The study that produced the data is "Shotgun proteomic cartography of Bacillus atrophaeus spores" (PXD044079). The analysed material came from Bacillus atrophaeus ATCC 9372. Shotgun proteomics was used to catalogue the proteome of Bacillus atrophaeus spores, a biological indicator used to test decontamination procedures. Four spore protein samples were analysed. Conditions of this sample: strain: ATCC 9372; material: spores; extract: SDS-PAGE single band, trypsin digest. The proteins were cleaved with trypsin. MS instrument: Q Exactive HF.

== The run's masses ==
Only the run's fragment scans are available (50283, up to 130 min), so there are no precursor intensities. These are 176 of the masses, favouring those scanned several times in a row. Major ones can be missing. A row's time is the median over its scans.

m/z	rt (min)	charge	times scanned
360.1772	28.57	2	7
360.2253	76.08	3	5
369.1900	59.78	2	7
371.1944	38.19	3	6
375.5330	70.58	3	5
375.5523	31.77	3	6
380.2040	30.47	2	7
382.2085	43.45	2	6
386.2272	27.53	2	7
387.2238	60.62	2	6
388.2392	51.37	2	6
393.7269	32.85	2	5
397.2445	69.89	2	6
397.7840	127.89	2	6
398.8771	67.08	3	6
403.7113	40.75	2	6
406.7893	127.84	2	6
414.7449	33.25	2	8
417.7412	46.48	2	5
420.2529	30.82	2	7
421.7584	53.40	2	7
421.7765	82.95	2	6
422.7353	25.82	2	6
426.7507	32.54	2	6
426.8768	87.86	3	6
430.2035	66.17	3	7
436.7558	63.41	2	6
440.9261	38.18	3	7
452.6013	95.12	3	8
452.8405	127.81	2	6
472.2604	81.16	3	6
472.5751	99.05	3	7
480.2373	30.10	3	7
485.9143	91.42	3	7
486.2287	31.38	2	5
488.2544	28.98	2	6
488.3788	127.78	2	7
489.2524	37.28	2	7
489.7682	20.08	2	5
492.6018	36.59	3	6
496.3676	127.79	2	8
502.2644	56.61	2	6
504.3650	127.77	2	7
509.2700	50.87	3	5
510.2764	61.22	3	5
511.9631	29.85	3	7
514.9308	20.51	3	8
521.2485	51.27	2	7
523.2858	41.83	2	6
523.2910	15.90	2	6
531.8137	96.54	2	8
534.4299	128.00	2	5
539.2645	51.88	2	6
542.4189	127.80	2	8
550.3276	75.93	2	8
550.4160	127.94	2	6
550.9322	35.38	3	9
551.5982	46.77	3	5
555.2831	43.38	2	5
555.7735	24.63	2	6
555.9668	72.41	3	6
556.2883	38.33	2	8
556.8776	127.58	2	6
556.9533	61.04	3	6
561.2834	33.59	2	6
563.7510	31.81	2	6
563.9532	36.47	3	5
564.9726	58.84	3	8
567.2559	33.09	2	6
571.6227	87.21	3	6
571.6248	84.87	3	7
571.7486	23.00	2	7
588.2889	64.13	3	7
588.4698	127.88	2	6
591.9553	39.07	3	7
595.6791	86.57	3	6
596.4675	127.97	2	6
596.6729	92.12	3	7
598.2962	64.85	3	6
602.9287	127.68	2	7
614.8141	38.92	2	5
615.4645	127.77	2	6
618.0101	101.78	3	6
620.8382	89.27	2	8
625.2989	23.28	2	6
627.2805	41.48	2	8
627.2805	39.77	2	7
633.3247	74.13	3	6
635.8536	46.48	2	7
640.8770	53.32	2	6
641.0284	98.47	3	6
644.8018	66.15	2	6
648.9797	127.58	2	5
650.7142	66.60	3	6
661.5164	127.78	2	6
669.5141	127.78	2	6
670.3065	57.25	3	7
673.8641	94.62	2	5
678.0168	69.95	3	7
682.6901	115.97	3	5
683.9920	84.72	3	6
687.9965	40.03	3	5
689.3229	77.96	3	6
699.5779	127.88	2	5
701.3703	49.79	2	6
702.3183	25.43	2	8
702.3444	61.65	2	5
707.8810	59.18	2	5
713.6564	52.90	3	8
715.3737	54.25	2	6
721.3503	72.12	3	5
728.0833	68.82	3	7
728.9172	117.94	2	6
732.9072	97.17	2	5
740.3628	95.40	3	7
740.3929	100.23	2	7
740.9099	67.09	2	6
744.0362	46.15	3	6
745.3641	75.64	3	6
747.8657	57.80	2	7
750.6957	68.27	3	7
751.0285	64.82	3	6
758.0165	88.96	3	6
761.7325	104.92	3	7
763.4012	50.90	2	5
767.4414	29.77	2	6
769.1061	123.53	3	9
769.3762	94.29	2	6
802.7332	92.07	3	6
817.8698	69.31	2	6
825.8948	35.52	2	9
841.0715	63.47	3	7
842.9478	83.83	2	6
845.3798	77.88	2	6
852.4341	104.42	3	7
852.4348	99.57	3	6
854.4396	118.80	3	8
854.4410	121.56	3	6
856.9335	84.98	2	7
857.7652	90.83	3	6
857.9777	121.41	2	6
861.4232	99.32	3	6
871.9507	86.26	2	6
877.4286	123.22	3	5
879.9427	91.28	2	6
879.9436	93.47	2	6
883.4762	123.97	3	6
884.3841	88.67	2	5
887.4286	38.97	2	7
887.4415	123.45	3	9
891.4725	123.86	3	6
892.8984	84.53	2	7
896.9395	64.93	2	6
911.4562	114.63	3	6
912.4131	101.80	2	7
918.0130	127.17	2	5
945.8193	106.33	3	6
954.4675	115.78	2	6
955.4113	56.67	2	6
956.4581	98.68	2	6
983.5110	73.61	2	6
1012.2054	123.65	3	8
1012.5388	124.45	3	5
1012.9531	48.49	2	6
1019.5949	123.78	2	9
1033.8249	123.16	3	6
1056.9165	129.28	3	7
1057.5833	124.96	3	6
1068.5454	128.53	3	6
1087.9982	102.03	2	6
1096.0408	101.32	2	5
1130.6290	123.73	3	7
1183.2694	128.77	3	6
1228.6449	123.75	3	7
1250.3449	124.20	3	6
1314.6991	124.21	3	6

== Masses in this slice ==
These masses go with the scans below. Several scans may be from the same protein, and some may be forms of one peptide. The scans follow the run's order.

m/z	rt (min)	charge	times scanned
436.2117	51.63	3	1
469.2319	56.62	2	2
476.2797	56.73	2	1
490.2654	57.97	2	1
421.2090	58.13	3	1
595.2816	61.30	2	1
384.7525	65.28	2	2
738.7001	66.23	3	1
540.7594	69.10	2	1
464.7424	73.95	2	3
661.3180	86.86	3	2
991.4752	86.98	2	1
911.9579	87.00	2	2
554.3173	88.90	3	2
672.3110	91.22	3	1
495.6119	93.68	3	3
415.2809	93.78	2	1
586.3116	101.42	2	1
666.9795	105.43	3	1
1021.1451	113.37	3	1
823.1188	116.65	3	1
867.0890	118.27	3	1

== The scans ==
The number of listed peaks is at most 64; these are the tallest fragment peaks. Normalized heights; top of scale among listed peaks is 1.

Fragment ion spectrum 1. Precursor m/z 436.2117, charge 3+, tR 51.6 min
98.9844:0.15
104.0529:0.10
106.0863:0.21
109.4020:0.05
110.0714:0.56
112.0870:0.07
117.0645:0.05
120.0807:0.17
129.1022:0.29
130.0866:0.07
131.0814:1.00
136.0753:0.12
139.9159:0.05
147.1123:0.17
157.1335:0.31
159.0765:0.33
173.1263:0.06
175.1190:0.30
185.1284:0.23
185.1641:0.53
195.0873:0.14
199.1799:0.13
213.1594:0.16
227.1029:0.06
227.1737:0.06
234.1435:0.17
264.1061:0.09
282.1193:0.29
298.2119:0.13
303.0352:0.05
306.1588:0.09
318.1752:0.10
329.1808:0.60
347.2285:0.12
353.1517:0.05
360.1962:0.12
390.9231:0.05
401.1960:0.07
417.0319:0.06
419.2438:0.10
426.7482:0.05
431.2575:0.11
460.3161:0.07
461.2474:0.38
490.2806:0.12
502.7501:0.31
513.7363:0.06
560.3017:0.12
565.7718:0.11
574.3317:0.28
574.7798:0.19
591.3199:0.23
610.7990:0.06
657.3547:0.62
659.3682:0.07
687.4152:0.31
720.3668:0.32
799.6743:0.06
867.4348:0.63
Candidate: SASGHFETALMR, 0.99
Source protein: Hydrolase (BATR1942_12915, A0ABM5LZZ2)
What each peak is: 104.0529: imm. M; 110.0714: imm. H; 112.0870: imm. R-NH3; 120.0807: imm. F; 131.0814: a2+; 159.0765: b2+; 175.1190: y1+; 282.1193: internal SGH; 306.1588: y2+; 419.2438: y3+; 490.2806: y4+; 502.7501: y8++; 565.7718: y10-H2O++; 574.7798: y10++; 720.3668: y6+; 867.4348: y7+
Probable second peptide in the scan: AIIITGAGR (2+, m/z 436.27): 185.1284: b2+; 298.2119: b3+; 360.1962: y4+; 461.2474: y5+; 574.3317: y6+; 687.4152: y7+

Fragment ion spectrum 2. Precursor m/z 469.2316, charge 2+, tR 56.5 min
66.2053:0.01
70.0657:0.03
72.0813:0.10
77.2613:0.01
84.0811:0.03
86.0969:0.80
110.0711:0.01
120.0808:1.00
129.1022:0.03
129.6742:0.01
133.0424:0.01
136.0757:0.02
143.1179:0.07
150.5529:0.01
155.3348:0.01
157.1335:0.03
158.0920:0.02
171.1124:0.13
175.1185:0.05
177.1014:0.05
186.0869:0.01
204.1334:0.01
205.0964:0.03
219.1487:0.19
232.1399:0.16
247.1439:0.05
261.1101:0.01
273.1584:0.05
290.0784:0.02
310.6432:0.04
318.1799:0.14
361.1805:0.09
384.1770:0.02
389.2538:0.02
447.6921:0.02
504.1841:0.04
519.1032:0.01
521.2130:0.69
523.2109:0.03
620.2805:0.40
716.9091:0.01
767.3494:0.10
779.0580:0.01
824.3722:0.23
Candidate: LGFVC[+57.0215]EGR, 0.99
Source protein: Ribosomal-protein-serine N-acetyltransferase (BATR1942_00425, A0ABM5LT43)
What each peak is: 72.0813: imm. V; 86.0969: imm. L/I; 120.0808: imm. F; 133.0424: imm. C(cam); 143.1179: a2+; 158.0920: y1-NH3+; 171.1124: b2+; 175.1185: y1+; 177.1014: internal GF-CO; 205.0964: internal GF; 219.1487: internal FV-CO; 232.1399: y2+; 247.1439: internal FV; 261.1101: y4++; 290.0784: internal C[+57.0215]E; 310.6432: y5++; 318.1799: b3+; 361.1805: y3+; 384.1770: y6++; 504.1841: y4-NH3+; 521.2130: y4+; 620.2805: y5+; 767.3494: y6+; 824.3722: y7+

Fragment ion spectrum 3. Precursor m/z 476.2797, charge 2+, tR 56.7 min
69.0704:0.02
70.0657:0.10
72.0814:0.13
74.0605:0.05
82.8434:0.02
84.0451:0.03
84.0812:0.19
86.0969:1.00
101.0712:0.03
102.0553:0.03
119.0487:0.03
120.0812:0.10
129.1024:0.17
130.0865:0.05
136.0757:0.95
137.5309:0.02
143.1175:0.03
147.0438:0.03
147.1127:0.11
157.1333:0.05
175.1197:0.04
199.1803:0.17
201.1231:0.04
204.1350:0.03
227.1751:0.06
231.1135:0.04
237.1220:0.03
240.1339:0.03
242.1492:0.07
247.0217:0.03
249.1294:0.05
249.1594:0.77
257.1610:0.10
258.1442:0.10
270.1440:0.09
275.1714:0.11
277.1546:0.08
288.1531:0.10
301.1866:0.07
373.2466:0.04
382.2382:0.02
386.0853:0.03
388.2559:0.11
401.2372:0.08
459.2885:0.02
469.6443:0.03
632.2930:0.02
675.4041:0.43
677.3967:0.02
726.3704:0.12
Candidate: YISSIIQK, 0.99
Source protein: DNA-binding response regulator, luxR family protein (BATR1942_00905, A0ABN3Z569)
What each peak is: 84.0451: imm. Q-NH3; 84.0812: imm. K-NH3; 86.0969: imm. L/I; 101.0712: imm. Q; 129.1024: y1-H2O+; 130.0865: y1-NH3+; 136.0757: imm. Y; 147.1127: y1+; 199.1803: internal II-CO; 201.1231: internal IS; 227.1751: internal II; 242.1492: internal IQ; 249.1594: a2+; 257.1610: y2-H2O+; 258.1442: y2-NH3+; 270.1440: internal ISS-H2O; 275.1714: y2+; 277.1546: b2+; 288.1531: internal ISS; 388.2559: y3+; 401.2372: internal ISSI; 675.4041: y6+

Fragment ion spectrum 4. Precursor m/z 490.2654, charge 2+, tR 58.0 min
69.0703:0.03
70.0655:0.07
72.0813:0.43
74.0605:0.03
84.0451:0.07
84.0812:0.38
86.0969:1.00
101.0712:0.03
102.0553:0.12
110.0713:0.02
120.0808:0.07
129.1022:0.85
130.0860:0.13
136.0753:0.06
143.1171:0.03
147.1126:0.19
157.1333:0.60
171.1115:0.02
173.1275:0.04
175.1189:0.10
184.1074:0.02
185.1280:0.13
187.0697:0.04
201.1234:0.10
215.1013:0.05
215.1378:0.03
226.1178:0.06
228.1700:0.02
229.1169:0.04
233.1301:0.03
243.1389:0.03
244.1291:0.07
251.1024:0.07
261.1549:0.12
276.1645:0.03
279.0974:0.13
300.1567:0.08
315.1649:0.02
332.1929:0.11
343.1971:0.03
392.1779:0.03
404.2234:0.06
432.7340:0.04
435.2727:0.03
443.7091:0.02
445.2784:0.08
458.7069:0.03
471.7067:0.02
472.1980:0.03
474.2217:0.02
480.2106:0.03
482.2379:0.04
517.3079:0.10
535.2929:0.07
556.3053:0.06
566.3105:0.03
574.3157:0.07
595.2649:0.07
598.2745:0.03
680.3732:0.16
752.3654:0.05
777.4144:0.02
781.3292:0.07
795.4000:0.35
Candidate: AIDYLQTR, 0.99
Source protein: Hydrolase (BATR1942_12915, A0ABM5LZZ2)
What each peak is: 74.0605: imm. T; 84.0451: imm. Q-NH3; 86.0969: imm. L/I; 101.0712: imm. Q; 136.0753: imm. Y; 157.1333: a2+; 175.1189: y1+; 185.1280: b2+; 276.1645: y2+; 300.1567: b3+; 343.1971: internal LQT; 392.1779: internal IDY; 404.2234: y3+; 517.3079: y4+; 680.3732: y5+; 795.4000: y6+

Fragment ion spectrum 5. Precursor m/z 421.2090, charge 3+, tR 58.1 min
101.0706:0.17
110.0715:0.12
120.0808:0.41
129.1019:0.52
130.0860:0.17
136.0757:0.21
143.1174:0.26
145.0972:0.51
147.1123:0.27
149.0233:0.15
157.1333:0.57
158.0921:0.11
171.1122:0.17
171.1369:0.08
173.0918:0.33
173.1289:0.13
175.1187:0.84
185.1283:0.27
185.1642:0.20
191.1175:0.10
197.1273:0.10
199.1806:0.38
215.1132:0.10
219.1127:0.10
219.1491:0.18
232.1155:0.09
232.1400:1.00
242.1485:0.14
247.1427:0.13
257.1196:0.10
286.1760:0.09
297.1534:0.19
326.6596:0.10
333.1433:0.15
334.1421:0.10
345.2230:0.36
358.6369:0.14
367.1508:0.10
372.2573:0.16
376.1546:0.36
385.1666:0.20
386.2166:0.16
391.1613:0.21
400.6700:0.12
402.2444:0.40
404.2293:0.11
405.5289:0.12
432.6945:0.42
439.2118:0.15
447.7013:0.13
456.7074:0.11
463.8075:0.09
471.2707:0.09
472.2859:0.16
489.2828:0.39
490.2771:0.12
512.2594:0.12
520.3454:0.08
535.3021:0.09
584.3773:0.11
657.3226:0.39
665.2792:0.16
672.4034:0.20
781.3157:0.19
Candidate: no peptide assigned

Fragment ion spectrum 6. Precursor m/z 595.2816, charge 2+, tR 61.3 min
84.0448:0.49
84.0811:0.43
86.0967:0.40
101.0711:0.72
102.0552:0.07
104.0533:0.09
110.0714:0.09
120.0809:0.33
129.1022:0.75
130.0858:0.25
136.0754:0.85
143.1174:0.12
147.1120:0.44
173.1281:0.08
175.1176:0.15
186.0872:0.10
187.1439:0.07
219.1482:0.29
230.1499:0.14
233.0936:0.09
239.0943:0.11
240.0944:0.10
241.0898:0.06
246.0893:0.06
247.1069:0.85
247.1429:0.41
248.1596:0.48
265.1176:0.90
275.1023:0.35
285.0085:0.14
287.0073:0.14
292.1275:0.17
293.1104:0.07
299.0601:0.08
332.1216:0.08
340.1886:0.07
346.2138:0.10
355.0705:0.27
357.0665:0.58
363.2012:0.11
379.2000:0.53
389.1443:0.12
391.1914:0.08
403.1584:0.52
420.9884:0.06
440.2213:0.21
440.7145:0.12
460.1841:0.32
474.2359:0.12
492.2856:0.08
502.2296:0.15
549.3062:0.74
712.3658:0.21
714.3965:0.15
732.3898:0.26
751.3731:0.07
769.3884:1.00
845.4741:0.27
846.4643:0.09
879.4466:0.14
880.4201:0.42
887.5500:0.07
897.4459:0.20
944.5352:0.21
Candidate: EYQGYGIMTK, 0.99
Source protein: Ribosomal-protein-serine N-acetyltransferase (BATR1942_00425, A0ABM5LT43)
What each peak is: 84.0448: imm. E-H2O; 84.0811: imm. K-NH3; 86.0967: imm. L/I; 101.0711: imm. Q; 102.0552: a1+; 104.0533: imm. M; 129.1022: y1-H2O+; 130.0858: y1-NH3+; 136.0754: imm. Y; 147.1120: y1+; 186.0872: internal QG; 230.1499: y2-H2O+; 233.0936: internal MT; 248.1596: y2+; 265.1176: a2+; 275.1023: b2-H2O+; 292.1275: internal YQ; 293.1104: b2+; 379.2000: y3+; 403.1584: b3-H2O+; 440.2213: y8-H2O++; 440.7145: y8-NH3++; 460.1841: b4-H2O+; 492.2856: y4+; 549.3062: y5+; 712.3658: y6+; 751.3731: y7-H2O+; 769.3884: y7+; 879.4466: y8-H2O+; 880.4201: y8-NH3+; 897.4459: y8+

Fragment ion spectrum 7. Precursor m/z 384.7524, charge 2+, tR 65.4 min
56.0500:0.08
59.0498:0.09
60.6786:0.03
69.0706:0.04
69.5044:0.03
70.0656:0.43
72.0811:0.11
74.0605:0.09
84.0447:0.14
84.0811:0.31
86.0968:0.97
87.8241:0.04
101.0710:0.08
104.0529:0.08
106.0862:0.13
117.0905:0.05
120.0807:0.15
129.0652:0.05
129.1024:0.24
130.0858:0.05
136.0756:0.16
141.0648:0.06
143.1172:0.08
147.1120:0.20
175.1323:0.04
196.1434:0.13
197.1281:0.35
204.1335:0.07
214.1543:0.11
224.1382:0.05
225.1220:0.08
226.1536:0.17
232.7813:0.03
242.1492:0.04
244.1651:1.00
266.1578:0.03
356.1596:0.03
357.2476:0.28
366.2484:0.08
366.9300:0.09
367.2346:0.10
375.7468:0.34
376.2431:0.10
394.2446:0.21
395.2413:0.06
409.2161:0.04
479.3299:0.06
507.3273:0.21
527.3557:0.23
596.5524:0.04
Candidate: QLGLLPK, 0.99
Source protein: Nucleoside permease (BATR1942_17745, A0ABM5M315)
What each peak is: 70.0656: imm. P; 84.0447: imm. Q-NH3; 84.0811: imm. K-NH3; 86.0968: imm. L/I; 101.0710: a1+; 129.1024: y1-H2O+; 130.0858: y1-NH3+; 147.1120: y1+; 214.1543: a2+; 224.1382: b2-H2O+; 225.1220: b2-NH3+; 226.1536: y2-H2O+; 242.1492: b2+; 244.1651: y2+; 357.2476: y3+; 375.7468: precursor-H2O++; 376.2431: precursor-NH3++; 394.2446: b4-H2O+; 507.3273: b5-H2O+; 527.3557: y5+

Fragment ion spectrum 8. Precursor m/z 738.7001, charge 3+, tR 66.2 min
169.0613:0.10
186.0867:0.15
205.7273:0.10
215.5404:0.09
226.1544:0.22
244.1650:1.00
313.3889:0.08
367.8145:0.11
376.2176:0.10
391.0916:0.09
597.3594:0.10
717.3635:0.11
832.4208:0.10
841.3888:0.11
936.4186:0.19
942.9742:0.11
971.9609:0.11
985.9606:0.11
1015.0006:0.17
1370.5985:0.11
Candidate: GQGSYTKEDRDVLYC[+57.0215]VVPK, 0.60
Source protein: YpjC (BATR1942_09120, A0ABM5LXT5), if the peptide is right
What each peak is: 169.0613: b2-NH3+; 186.0867: b2+; 226.1544: y2-H2O+; 244.1650: y2+; 376.2176: internal VLY; 936.4186: b16++; 942.9742: y15++; 985.9606: b17++; 1015.0006: y17++

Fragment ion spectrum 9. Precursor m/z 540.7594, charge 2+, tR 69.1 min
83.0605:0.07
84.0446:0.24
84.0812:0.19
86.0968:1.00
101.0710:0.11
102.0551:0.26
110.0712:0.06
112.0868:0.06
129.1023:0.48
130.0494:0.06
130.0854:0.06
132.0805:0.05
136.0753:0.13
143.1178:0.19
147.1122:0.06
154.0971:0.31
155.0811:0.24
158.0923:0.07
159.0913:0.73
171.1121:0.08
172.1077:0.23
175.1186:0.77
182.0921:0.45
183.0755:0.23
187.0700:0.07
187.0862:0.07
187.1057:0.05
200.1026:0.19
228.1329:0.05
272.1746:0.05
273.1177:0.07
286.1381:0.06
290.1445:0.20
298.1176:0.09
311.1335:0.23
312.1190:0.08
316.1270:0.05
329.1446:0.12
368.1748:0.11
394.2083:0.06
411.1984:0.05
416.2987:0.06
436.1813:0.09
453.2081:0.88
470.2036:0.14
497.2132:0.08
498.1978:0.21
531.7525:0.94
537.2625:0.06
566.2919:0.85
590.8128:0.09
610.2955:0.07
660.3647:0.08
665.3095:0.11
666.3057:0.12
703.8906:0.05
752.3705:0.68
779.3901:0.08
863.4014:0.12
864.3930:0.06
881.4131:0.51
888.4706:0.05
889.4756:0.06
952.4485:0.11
Candidate: QAEWLYDR, 0.99
Source protein: Ribosomal-protein-serine N-acetyltransferase (BATR1942_00425, A0ABM5LT43)
What each peak is: 84.0446: imm. E-H2O; 86.0968: imm. L/I; 101.0710: a1+; 102.0551: imm. E; 112.0868: imm. R-NH3; 136.0753: imm. Y; 158.0923: y1-NH3+; 159.0913: imm. W; 172.1077: a2+; 175.1186: y1+; 182.0921: b2-H2O+; 183.0755: b2-NH3+; 200.1026: b2+; 273.1177: y2-NH3+; 290.1445: y2+; 298.1176: internal EW-H2O; 311.1335: b3-H2O+; 312.1190: b3-NH3+; 316.1270: internal EW; 329.1446: b3+; 368.1748: y5-NH3++; 436.1813: y3-NH3+; 453.2081: y3+; 497.2132: b4-H2O+; 498.1978: b4-NH3+; 531.7525: precursor-H2O++; 566.2919: y4+; 610.2955: b5-H2O+; 752.3705: y5+; 863.4014: y6-H2O+; 864.3930: y6-NH3+; 881.4131: y6+; 952.4485: y7+

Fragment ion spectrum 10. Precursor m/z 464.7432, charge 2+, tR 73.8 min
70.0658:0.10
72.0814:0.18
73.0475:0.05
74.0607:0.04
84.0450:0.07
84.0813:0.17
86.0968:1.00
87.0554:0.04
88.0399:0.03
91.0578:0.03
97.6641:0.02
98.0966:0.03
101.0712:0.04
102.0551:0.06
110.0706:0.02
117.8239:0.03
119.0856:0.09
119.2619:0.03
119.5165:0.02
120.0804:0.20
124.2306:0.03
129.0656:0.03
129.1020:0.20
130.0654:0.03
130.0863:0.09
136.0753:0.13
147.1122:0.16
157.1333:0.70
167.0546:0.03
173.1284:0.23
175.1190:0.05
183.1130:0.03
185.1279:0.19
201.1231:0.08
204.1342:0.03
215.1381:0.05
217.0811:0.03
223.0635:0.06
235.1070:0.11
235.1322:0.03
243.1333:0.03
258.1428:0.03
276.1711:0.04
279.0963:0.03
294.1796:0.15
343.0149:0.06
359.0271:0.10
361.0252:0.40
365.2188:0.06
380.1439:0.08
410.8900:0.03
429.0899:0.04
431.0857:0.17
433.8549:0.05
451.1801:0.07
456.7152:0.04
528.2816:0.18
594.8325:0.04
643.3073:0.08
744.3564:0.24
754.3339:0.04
Candidate: ALTDYAFK, 0.99
Source protein: Ribosomal-protein-serine N-acetyltransferase (BATR1942_00425, A0ABM5LT43)
What each peak is: 74.0607: imm. T; 84.0813: imm. K-NH3; 86.0968: imm. L/I; 88.0399: imm. D; 120.0804: imm. F; 129.1020: y1-H2O+; 130.0863: y1-NH3+; 136.0753: imm. Y; 147.1122: y1+; 157.1333: a2+; 185.1279: b2+; 215.1381: internal LT; 217.0811: internal TD; 235.1070: internal YA; 276.1711: y2-H2O+; 279.0963: internal DY; 294.1796: y2+; 365.2188: y3+; 380.1439: internal TDY; 451.1801: internal TDYA; 528.2816: y4+; 643.3073: y5+; 744.3564: y6+

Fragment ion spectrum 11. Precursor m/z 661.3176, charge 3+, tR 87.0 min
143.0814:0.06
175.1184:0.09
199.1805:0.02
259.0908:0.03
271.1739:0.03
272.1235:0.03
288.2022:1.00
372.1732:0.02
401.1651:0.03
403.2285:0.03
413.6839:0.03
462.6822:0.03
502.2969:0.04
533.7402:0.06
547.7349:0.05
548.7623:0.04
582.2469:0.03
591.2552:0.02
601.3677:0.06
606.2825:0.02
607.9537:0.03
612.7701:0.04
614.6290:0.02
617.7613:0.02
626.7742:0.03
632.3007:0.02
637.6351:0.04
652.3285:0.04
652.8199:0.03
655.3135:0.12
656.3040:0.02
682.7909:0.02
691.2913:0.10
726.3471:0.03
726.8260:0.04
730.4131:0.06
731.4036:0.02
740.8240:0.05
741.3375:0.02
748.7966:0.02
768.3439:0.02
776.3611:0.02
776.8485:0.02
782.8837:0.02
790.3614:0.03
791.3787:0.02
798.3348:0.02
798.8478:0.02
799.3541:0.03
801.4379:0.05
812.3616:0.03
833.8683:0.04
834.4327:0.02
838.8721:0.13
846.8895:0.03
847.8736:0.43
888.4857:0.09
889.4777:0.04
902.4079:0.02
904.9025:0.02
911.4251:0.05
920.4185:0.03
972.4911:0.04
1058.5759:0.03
Candidate: FLDTC[+57.0215]QSIQTANEWLR, 0.40
Source protein: Gamma-D-glutamyl-L-diamino acid endopeptidase (BATR1942_10730, A0ABM5LYX9), if the peptide is right
What each peak is: 175.1184: y1+; 271.1739: y2-NH3+; 288.2022: y2+; 655.3135: precursor-H2O+++

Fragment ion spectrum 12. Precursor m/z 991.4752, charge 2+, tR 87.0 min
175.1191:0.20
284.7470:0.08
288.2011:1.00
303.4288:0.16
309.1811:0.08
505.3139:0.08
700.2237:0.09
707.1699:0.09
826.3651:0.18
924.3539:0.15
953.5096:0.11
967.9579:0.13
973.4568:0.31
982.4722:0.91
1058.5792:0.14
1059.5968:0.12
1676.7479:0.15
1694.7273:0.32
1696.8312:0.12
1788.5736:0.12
Candidate: FLDTC[+57.0215]QSIQTANEWLR, 0.60
Source protein: Gamma-D-glutamyl-L-diamino acid endopeptidase (BATR1942_10730, A0ABM5LYX9), if the peptide is right
What each peak is: 175.1191: y1+; 288.2011: y2+; 982.4722: precursor-H2O++; 1676.7479: b14-H2O+; 1694.7273: b14+

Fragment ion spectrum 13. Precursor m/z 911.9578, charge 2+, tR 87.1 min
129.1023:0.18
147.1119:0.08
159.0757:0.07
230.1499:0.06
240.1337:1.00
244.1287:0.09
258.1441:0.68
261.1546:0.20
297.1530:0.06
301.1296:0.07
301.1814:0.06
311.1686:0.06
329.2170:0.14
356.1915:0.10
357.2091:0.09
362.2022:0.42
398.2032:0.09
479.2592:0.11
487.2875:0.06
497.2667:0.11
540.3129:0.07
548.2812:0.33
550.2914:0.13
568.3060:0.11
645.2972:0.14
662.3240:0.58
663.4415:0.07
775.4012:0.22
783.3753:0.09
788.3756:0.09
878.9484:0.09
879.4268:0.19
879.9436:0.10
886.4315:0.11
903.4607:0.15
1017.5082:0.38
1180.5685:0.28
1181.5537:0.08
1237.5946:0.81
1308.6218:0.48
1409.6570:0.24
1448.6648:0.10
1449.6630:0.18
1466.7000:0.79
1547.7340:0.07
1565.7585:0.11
Candidate: GSIVGTAGYNQINWTNK, 0.99
Source protein: Ribosomal-protein-serine N-acetyltransferase (BATR1942_00425, A0ABM5LT43)
What each peak is: 129.1023: y1-H2O+; 147.1119: y1+; 159.0757: internal GT; 230.1499: a3+; 240.1337: b3-H2O+; 244.1287: y2-NH3+; 258.1441: b3+; 261.1546: y2+; 301.1296: internal NW; 329.2170: a4+; 356.1915: internal NQI; 357.2091: b4+; 362.2022: y3+; 497.2667: b6-H2O+; 548.2812: y4+; 568.3060: b7-H2O+; 645.2972: y5-NH3+; 662.3240: y5+; 775.4012: y6+; 783.3753: y14++; 788.3756: b9-H2O+; 886.4315: y7-NH3+; 903.4607: y7+; 1017.5082: y8+; 1180.5685: y9+; 1237.5946: y10+; 1308.6218: y11+; 1409.6570: y12+; 1448.6648: y13-H2O+; 1449.6630: y13-NH3+; 1466.7000: y13+; 1547.7340: y14-H2O+; 1565.7585: y14+

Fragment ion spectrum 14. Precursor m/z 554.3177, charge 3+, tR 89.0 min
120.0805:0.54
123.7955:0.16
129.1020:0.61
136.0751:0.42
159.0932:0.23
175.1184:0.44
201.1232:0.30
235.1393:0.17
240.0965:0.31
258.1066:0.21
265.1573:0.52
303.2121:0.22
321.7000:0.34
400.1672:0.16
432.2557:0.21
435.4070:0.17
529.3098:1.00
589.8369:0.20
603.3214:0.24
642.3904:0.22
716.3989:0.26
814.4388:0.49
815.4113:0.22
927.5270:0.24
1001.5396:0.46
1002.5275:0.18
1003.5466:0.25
Candidate: EQLLHLLGDLPEKR, 0.99
Source protein: Hydrolase (BATR1942_12915, A0ABM5LZZ2)
What each peak is: 175.1184: y1+; 240.0965: b2-H2O+; 258.1066: b2+; 265.1573: y4++; 303.2121: y2+; 321.7000: y5++; 432.2557: y3+; 529.3098: y4+; 603.3214: b5-H2O+; 642.3904: y5+; 716.3989: b6-H2O+; 814.4388: y7+; 927.5270: y8+; 1001.5396: b9-H2O+; 1002.5275: b9-NH3+

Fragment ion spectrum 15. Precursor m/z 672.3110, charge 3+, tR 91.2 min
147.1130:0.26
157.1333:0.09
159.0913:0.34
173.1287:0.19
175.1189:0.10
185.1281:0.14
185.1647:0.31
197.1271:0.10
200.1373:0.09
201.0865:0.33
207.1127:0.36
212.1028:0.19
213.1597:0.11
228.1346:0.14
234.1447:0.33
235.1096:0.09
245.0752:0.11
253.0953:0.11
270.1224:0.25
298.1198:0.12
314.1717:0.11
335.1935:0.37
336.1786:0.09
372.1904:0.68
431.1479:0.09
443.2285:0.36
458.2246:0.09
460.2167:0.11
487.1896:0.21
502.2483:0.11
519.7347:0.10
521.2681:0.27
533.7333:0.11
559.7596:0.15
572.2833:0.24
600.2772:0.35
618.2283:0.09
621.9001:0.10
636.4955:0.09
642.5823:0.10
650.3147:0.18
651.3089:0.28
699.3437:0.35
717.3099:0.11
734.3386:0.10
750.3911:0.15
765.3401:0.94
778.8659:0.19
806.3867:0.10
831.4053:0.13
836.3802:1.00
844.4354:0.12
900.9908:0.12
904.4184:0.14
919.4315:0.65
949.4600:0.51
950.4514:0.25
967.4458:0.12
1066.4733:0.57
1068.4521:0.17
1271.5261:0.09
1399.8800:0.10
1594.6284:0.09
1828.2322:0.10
Candidate: YADHIVYGM[+15.9949]LADEWTSK, 0.99
Source protein: Ribosomal-protein-serine N-acetyltransferase (BATR1942_00425, A0ABM5LT43)
What each peak is: 147.1130: y1+; 157.1333: internal LA-CO; 159.0913: imm. W; 185.1281: internal LA; 185.1647: internal IV-CO; 207.1127: a2+; 213.1597: internal IV; 234.1447: y2+; 235.1096: b2+; 245.0752: internal DE; 253.0953: internal DH; 335.1935: y3+; 460.2167: b8++; 487.1896: b4+; 521.2681: y4+; 533.7333: b9++; 572.2833: a5+; 600.2772: b5+; 650.3147: y5+; 699.3437: b6+; 765.3401: y6+; 836.3802: y7+; 919.4315: b8+; 949.4600: y8+; 1066.4733: b9+

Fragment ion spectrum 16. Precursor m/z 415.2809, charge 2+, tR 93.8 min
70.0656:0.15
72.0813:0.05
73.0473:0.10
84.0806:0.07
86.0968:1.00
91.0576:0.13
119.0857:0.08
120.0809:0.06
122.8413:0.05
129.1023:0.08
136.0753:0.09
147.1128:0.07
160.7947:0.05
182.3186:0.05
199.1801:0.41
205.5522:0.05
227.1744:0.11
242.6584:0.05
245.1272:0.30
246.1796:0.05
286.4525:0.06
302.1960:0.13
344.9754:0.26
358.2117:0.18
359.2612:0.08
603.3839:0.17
Candidate: ILPFIVK, 0.95
Source protein: Nucleoside permease (BATR1942_17745, A0ABM5M315)
What each peak is: 70.0656: imm. P; 72.0813: imm. V; 84.0806: imm. K-NH3; 86.0968: imm. L/I; 120.0809: imm. F; 129.1023: y1-H2O+; 147.1128: y1+; 199.1801: a2+; 227.1744: b2+; 245.1272: internal PF; 246.1796: y2+; 302.1960: y5++; 358.2117: internal LPF; 359.2612: y3+; 603.3839: y5+

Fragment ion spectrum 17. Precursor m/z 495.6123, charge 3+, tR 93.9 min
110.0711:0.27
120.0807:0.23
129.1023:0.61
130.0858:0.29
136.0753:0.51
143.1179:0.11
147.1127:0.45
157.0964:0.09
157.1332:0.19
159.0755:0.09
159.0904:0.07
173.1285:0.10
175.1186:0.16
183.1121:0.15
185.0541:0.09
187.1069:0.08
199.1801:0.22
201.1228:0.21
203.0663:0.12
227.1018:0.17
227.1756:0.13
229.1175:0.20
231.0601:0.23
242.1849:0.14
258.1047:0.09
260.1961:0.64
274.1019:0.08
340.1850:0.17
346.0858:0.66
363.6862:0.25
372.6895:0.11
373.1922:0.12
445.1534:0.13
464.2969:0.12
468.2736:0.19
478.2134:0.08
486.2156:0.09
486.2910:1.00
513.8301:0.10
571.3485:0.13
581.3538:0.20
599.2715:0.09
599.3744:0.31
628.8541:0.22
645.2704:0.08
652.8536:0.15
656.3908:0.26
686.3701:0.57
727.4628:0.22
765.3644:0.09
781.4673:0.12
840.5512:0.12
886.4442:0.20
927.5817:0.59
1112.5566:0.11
Candidate: IDDDVSLKLPELK, 0.99
Source protein: Ribosomal-protein-serine N-acetyltransferase (BATR1942_00425, A0ABM5LT43)
What each peak is: 129.1023: y1-H2O+; 130.0858: y1-NH3+; 147.1127: y1+; 187.1069: internal VS; 201.1228: a2+; 203.0663: internal DD-CO; 227.1018: internal PE; 229.1175: b2+; 231.0601: internal DD; 242.1849: y2-H2O+; 260.1961: y2+; 340.1850: internal LPE; 346.0858: internal DDD; 445.1534: internal DDDV; 464.2969: y8++; 486.2910: y4+; 513.8301: y9++; 571.3485: y10++; 599.3744: y5+; 628.8541: y11++; 645.2704: b6+; 686.3701: y12++; 727.4628: y6+; 840.5512: y7+; 886.4442: b8+; 927.5817: y8+

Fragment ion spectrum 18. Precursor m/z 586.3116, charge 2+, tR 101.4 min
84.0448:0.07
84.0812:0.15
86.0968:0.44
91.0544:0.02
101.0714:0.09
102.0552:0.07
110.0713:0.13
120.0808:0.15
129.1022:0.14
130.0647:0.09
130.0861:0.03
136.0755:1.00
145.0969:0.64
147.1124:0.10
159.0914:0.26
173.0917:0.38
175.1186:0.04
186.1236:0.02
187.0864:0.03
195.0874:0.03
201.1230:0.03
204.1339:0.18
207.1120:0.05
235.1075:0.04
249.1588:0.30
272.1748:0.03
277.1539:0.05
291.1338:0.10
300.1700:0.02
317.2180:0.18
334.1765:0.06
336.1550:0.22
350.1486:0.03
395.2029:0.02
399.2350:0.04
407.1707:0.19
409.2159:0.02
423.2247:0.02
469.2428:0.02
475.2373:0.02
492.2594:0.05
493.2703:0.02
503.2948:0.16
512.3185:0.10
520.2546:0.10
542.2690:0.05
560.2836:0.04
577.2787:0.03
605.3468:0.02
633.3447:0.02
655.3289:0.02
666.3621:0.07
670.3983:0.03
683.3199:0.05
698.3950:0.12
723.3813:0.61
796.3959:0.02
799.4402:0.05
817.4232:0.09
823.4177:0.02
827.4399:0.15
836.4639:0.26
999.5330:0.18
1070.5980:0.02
Candidate: TAYIGYWLGK, 0.99
Source protein: Ribosomal-protein-serine N-acetyltransferase (BATR1942_00425, A0ABM5LT43)
What each peak is: 84.0812: imm. K-NH3; 86.0968: imm. L/I; 129.1022: y1-H2O+; 130.0861: y1-NH3+; 136.0755: imm. Y; 145.0969: a2+; 147.1124: y1+; 159.0914: imm. W; 173.0917: b2+; 186.1236: y2-H2O+; 204.1339: y2+; 207.1120: internal AY-CO; 235.1075: internal AY; 249.1588: internal YI-CO; 272.1748: internal WL-CO; 277.1539: internal YI; 300.1700: internal WL; 317.2180: y3+; 334.1765: internal YIG; 336.1550: b3+; 350.1486: internal YW; 407.1707: internal GYW; 503.2948: y4+; 520.2546: internal IGYW; 666.3621: y5+; 723.3813: y6+; 836.4639: y7+; 999.5330: y8+
Probable second peptide in the scan: RLELWEIGSLHFEK (3+, m/z 586.32): 399.2350: b3+; 423.2247: y3+; 512.3185: b4+; 560.2836: y4+; 698.3950: b5+; 817.4232: y7+; 827.4399: b6+

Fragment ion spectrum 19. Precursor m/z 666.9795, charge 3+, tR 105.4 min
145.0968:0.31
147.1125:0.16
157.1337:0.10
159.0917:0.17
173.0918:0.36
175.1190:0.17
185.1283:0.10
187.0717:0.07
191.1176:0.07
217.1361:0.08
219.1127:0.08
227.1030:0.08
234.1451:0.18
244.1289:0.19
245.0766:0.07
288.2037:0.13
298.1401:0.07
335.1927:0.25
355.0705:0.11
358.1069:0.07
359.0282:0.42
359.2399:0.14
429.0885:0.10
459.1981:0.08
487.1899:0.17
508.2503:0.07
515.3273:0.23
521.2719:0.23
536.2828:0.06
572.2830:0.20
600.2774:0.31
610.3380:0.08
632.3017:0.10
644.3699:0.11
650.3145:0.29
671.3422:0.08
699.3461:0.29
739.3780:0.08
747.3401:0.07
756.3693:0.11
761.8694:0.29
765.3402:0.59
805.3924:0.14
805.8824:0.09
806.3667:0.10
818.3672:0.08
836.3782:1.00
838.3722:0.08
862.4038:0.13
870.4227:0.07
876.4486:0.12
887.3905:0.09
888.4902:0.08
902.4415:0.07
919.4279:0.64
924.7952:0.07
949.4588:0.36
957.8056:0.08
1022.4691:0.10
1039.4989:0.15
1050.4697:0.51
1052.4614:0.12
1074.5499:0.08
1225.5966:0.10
Relative to scan 15, this peptide measures about 15.99 Da lighter. Recurring here: that scan's y1+, y2+, y3+, y4+, y5+, y6+, y7+ and y8+. Shifted by that mass: scan 15's b9+ to 1050.4697.
Candidate: YADHIVYGMLADEWTSK, 0.99
Source protein: Ribosomal-protein-serine N-acetyltransferase (BATR1942_00425, A0ABM5LT43)
What each peak is: 147.1125: y1+; 157.1337: internal LA-CO; 185.1283: internal LA; 187.0717: internal AD; 234.1451: y2+; 245.0766: internal DE; 335.1927: y3+; 459.1981: a4+; 487.1899: b4+; 521.2719: y4+; 572.2830: a5+; 600.2774: b5+; 632.3017: y5-H2O+; 650.3145: y5+; 699.3461: b6+; 765.3402: y6+; 818.3672: y7-H2O+; 836.3782: y7+; 862.4038: b7+; 919.4279: b8+; 949.4588: y8+; 1022.4691: a9+; 1050.4697: b9+

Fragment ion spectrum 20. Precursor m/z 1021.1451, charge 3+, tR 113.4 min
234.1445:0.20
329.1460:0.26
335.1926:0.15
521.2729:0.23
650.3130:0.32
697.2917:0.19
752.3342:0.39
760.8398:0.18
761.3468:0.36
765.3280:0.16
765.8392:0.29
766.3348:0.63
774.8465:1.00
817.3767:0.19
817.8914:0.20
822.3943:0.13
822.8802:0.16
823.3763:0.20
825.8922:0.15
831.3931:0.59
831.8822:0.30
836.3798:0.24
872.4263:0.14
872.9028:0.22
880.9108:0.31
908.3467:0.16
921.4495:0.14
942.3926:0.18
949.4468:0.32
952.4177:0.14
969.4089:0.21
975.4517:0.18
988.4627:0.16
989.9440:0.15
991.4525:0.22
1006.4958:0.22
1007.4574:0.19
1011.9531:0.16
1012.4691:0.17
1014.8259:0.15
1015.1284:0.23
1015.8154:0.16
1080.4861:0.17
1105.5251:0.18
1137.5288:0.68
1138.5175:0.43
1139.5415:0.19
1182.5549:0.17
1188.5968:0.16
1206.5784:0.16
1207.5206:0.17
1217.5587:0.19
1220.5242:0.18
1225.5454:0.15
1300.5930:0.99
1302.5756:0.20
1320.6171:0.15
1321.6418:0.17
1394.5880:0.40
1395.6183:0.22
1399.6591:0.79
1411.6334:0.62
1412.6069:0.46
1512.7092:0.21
Candidate: QAEWLYDRYADHIVYGMLADEWTSK picked at isotope +1, 0.99
Source protein: Ribosomal-protein-serine N-acetyltransferase (BATR1942_00425, A0ABM5LT43)
What each peak is: 234.1445: y2+; 329.1460: b3+; 335.1926: y3+; 521.2729: y4+; 650.3130: y5+; 765.3280: y6+; 765.8392: b12-H2O++; 766.3348: b12-NH3++; 774.8465: b12++; 822.3943: b13-H2O++; 822.8802: b13-NH3++; 823.3763: b13-NH3++ iso1; 831.3931: b13++; 836.3798: y7+; 872.4263: b14-NH3++; 880.9108: b14++; 949.4468: y8+; 991.4525: y17-NH3++; 1014.8259: precursor-H2O+++; 1015.1284: precursor-NH3+++; 1080.4861: y9+; 1137.5288: y10+; 1139.5415: b19-H2O++; 1225.5454: b9+; 1300.5930: y11+; 1394.5880: b11-NH3+; 1399.6591: y12+; 1411.6334: b11+

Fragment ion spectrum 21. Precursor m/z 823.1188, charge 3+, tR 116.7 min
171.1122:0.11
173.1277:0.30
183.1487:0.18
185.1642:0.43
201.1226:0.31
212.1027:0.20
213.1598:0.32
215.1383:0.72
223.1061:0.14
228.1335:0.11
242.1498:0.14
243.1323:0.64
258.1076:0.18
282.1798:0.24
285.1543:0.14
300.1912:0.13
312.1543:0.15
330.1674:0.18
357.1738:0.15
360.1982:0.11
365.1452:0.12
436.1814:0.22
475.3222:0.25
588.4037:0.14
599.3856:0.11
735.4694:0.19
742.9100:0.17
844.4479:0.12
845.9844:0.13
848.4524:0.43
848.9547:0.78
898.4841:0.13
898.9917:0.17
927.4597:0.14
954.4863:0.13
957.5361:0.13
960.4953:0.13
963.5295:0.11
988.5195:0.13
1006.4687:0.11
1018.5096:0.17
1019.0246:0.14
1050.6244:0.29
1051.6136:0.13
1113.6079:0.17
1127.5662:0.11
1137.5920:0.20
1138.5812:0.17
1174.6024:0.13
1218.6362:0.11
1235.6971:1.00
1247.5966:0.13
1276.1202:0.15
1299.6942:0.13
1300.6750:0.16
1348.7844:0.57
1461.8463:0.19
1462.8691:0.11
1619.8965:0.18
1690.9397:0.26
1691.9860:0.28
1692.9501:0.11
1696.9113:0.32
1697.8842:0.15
Candidate: LESYNAVASAILGQSEVFISLKK, 0.90
Source protein: Nucleoside permease (BATR1942_17745, A0ABM5M315)
What each peak is: 215.1383: a2+; 242.1498: internal AVA; 243.1323: b2+; 285.1543: internal NAV; 312.1543: b3-H2O+; 330.1674: b3+; 365.1452: internal SYN; 436.1814: internal SYNA; 475.3222: y4+; 588.4037: y5+; 735.4694: y6+; 845.9844: y16++; 1006.4687: b10+; 1050.6244: y9+; 1235.6971: y11+; 1348.7844: y12+; 1461.8463: y13+; 1619.8965: y15+; 1690.9397: y16+

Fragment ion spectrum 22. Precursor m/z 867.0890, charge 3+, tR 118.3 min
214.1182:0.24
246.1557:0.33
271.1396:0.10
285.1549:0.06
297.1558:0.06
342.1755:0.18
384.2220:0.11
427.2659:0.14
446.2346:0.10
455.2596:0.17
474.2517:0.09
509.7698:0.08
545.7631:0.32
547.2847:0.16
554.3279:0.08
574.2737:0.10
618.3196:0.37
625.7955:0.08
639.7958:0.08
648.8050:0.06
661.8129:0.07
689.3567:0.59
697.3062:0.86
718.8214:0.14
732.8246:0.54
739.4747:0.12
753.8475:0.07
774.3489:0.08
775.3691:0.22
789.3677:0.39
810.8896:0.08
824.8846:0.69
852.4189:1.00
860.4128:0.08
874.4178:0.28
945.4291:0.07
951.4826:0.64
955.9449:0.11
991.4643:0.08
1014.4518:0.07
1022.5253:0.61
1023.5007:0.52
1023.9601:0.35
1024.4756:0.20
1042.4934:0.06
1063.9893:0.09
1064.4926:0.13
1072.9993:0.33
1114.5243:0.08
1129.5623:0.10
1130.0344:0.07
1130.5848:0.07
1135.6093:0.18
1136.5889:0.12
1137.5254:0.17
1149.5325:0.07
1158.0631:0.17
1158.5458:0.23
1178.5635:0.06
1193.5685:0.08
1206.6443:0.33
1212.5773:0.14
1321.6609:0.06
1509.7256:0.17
Candidate: none found

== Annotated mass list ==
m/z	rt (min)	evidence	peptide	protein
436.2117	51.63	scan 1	SASGHFETALMR	Hydrolase (A0ABM5LZZ2)
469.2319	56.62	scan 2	LGFVC[+57.0215]EGR	Ribosomal-protein-serine N-acetyltransferase (A0ABM5LT43)
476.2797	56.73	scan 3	YISSIIQK	DNA-binding response regulator, luxR family protein (A0ABN3Z569)
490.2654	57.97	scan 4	AIDYLQTR	Hydrolase (A0ABM5LZZ2)
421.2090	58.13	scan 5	unlabelled	-
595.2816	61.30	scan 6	EYQGYGIMTK	Ribosomal-protein-serine N-acetyltransferase (A0ABM5LT43)
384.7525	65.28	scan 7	QLGLLPK	Nucleoside permease (A0ABM5M315)
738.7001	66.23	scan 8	GQGSYTKEDRDVLYC[+57.0215]VVPK (uncertain)	YpjC (A0ABM5LXT5), if the peptide is right
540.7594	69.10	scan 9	QAEWLYDR	Ribosomal-protein-serine N-acetyltransferase (A0ABM5LT43)
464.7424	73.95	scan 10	ALTDYAFK	Ribosomal-protein-serine N-acetyltransferase (A0ABM5LT43)
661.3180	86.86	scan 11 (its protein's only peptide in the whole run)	FLDTC[+57.0215]QSIQTANEWLR (only a guess)	Gamma-D-glutamyl-L-diamino acid endopeptidase (A0ABM5LYX9), if the peptide is right (rests on one peptide)
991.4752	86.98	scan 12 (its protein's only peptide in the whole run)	FLDTC[+57.0215]QSIQTANEWLR (uncertain)	Gamma-D-glutamyl-L-diamino acid endopeptidase (A0ABM5LYX9), if the peptide is right (rests on one peptide)
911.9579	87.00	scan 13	GSIVGTAGYNQINWTNK	Ribosomal-protein-serine N-acetyltransferase (A0ABM5LT43)
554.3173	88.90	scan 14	EQLLHLLGDLPEKR	Hydrolase (A0ABM5LZZ2)
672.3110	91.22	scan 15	YADHIVYGM[+15.9949]LADEWTSK	Ribosomal-protein-serine N-acetyltransferase (A0ABM5LT43)
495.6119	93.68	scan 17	IDDDVSLKLPELK	Ribosomal-protein-serine N-acetyltransferase (A0ABM5LT43)
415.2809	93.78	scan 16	ILPFIVK	Nucleoside permease (A0ABM5M315)
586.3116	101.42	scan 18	TAYIGYWLGK	Ribosomal-protein-serine N-acetyltransferase (A0ABM5LT43)
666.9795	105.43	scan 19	YADHIVYGMLADEWTSK	Ribosomal-protein-serine N-acetyltransferase (A0ABM5LT43)
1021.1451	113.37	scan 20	QAEWLYDRYADHIVYGMLADEWTSK picked at isotope +1	Ribosomal-protein-serine N-acetyltransferase (A0ABM5LT43)
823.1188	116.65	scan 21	LESYNAVASAILGQSEVFISLKK	Nucleoside permease (A0ABM5M315)
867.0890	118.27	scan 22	unlabelled	-

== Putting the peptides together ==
- Scans 1, 4 and 14: 3 peptides of Hydrolase (BATR1942_12915, A0ABM5LZZ2). These scans cover residues 7-20, 148-155 and 277-288 of its 299 residues.
- Scans 2, 6, 9, 10, 13, 15, 17, 18, 19 and 20: 9 peptides of Ribosomal-protein-serine N-acetyltransferase (BATR1942_00425, A0ABM5LT43). These scans cover residues 6-18, 75-111, 115-122, 147-154 and 157-181 of its 181 residues.
- Scans 7, 16 and 21: 3 peptides of Nucleoside permease (BATR1942_17745, A0ABM5M315). These scans cover residues 112-118 and 133-162 of its 393 residues.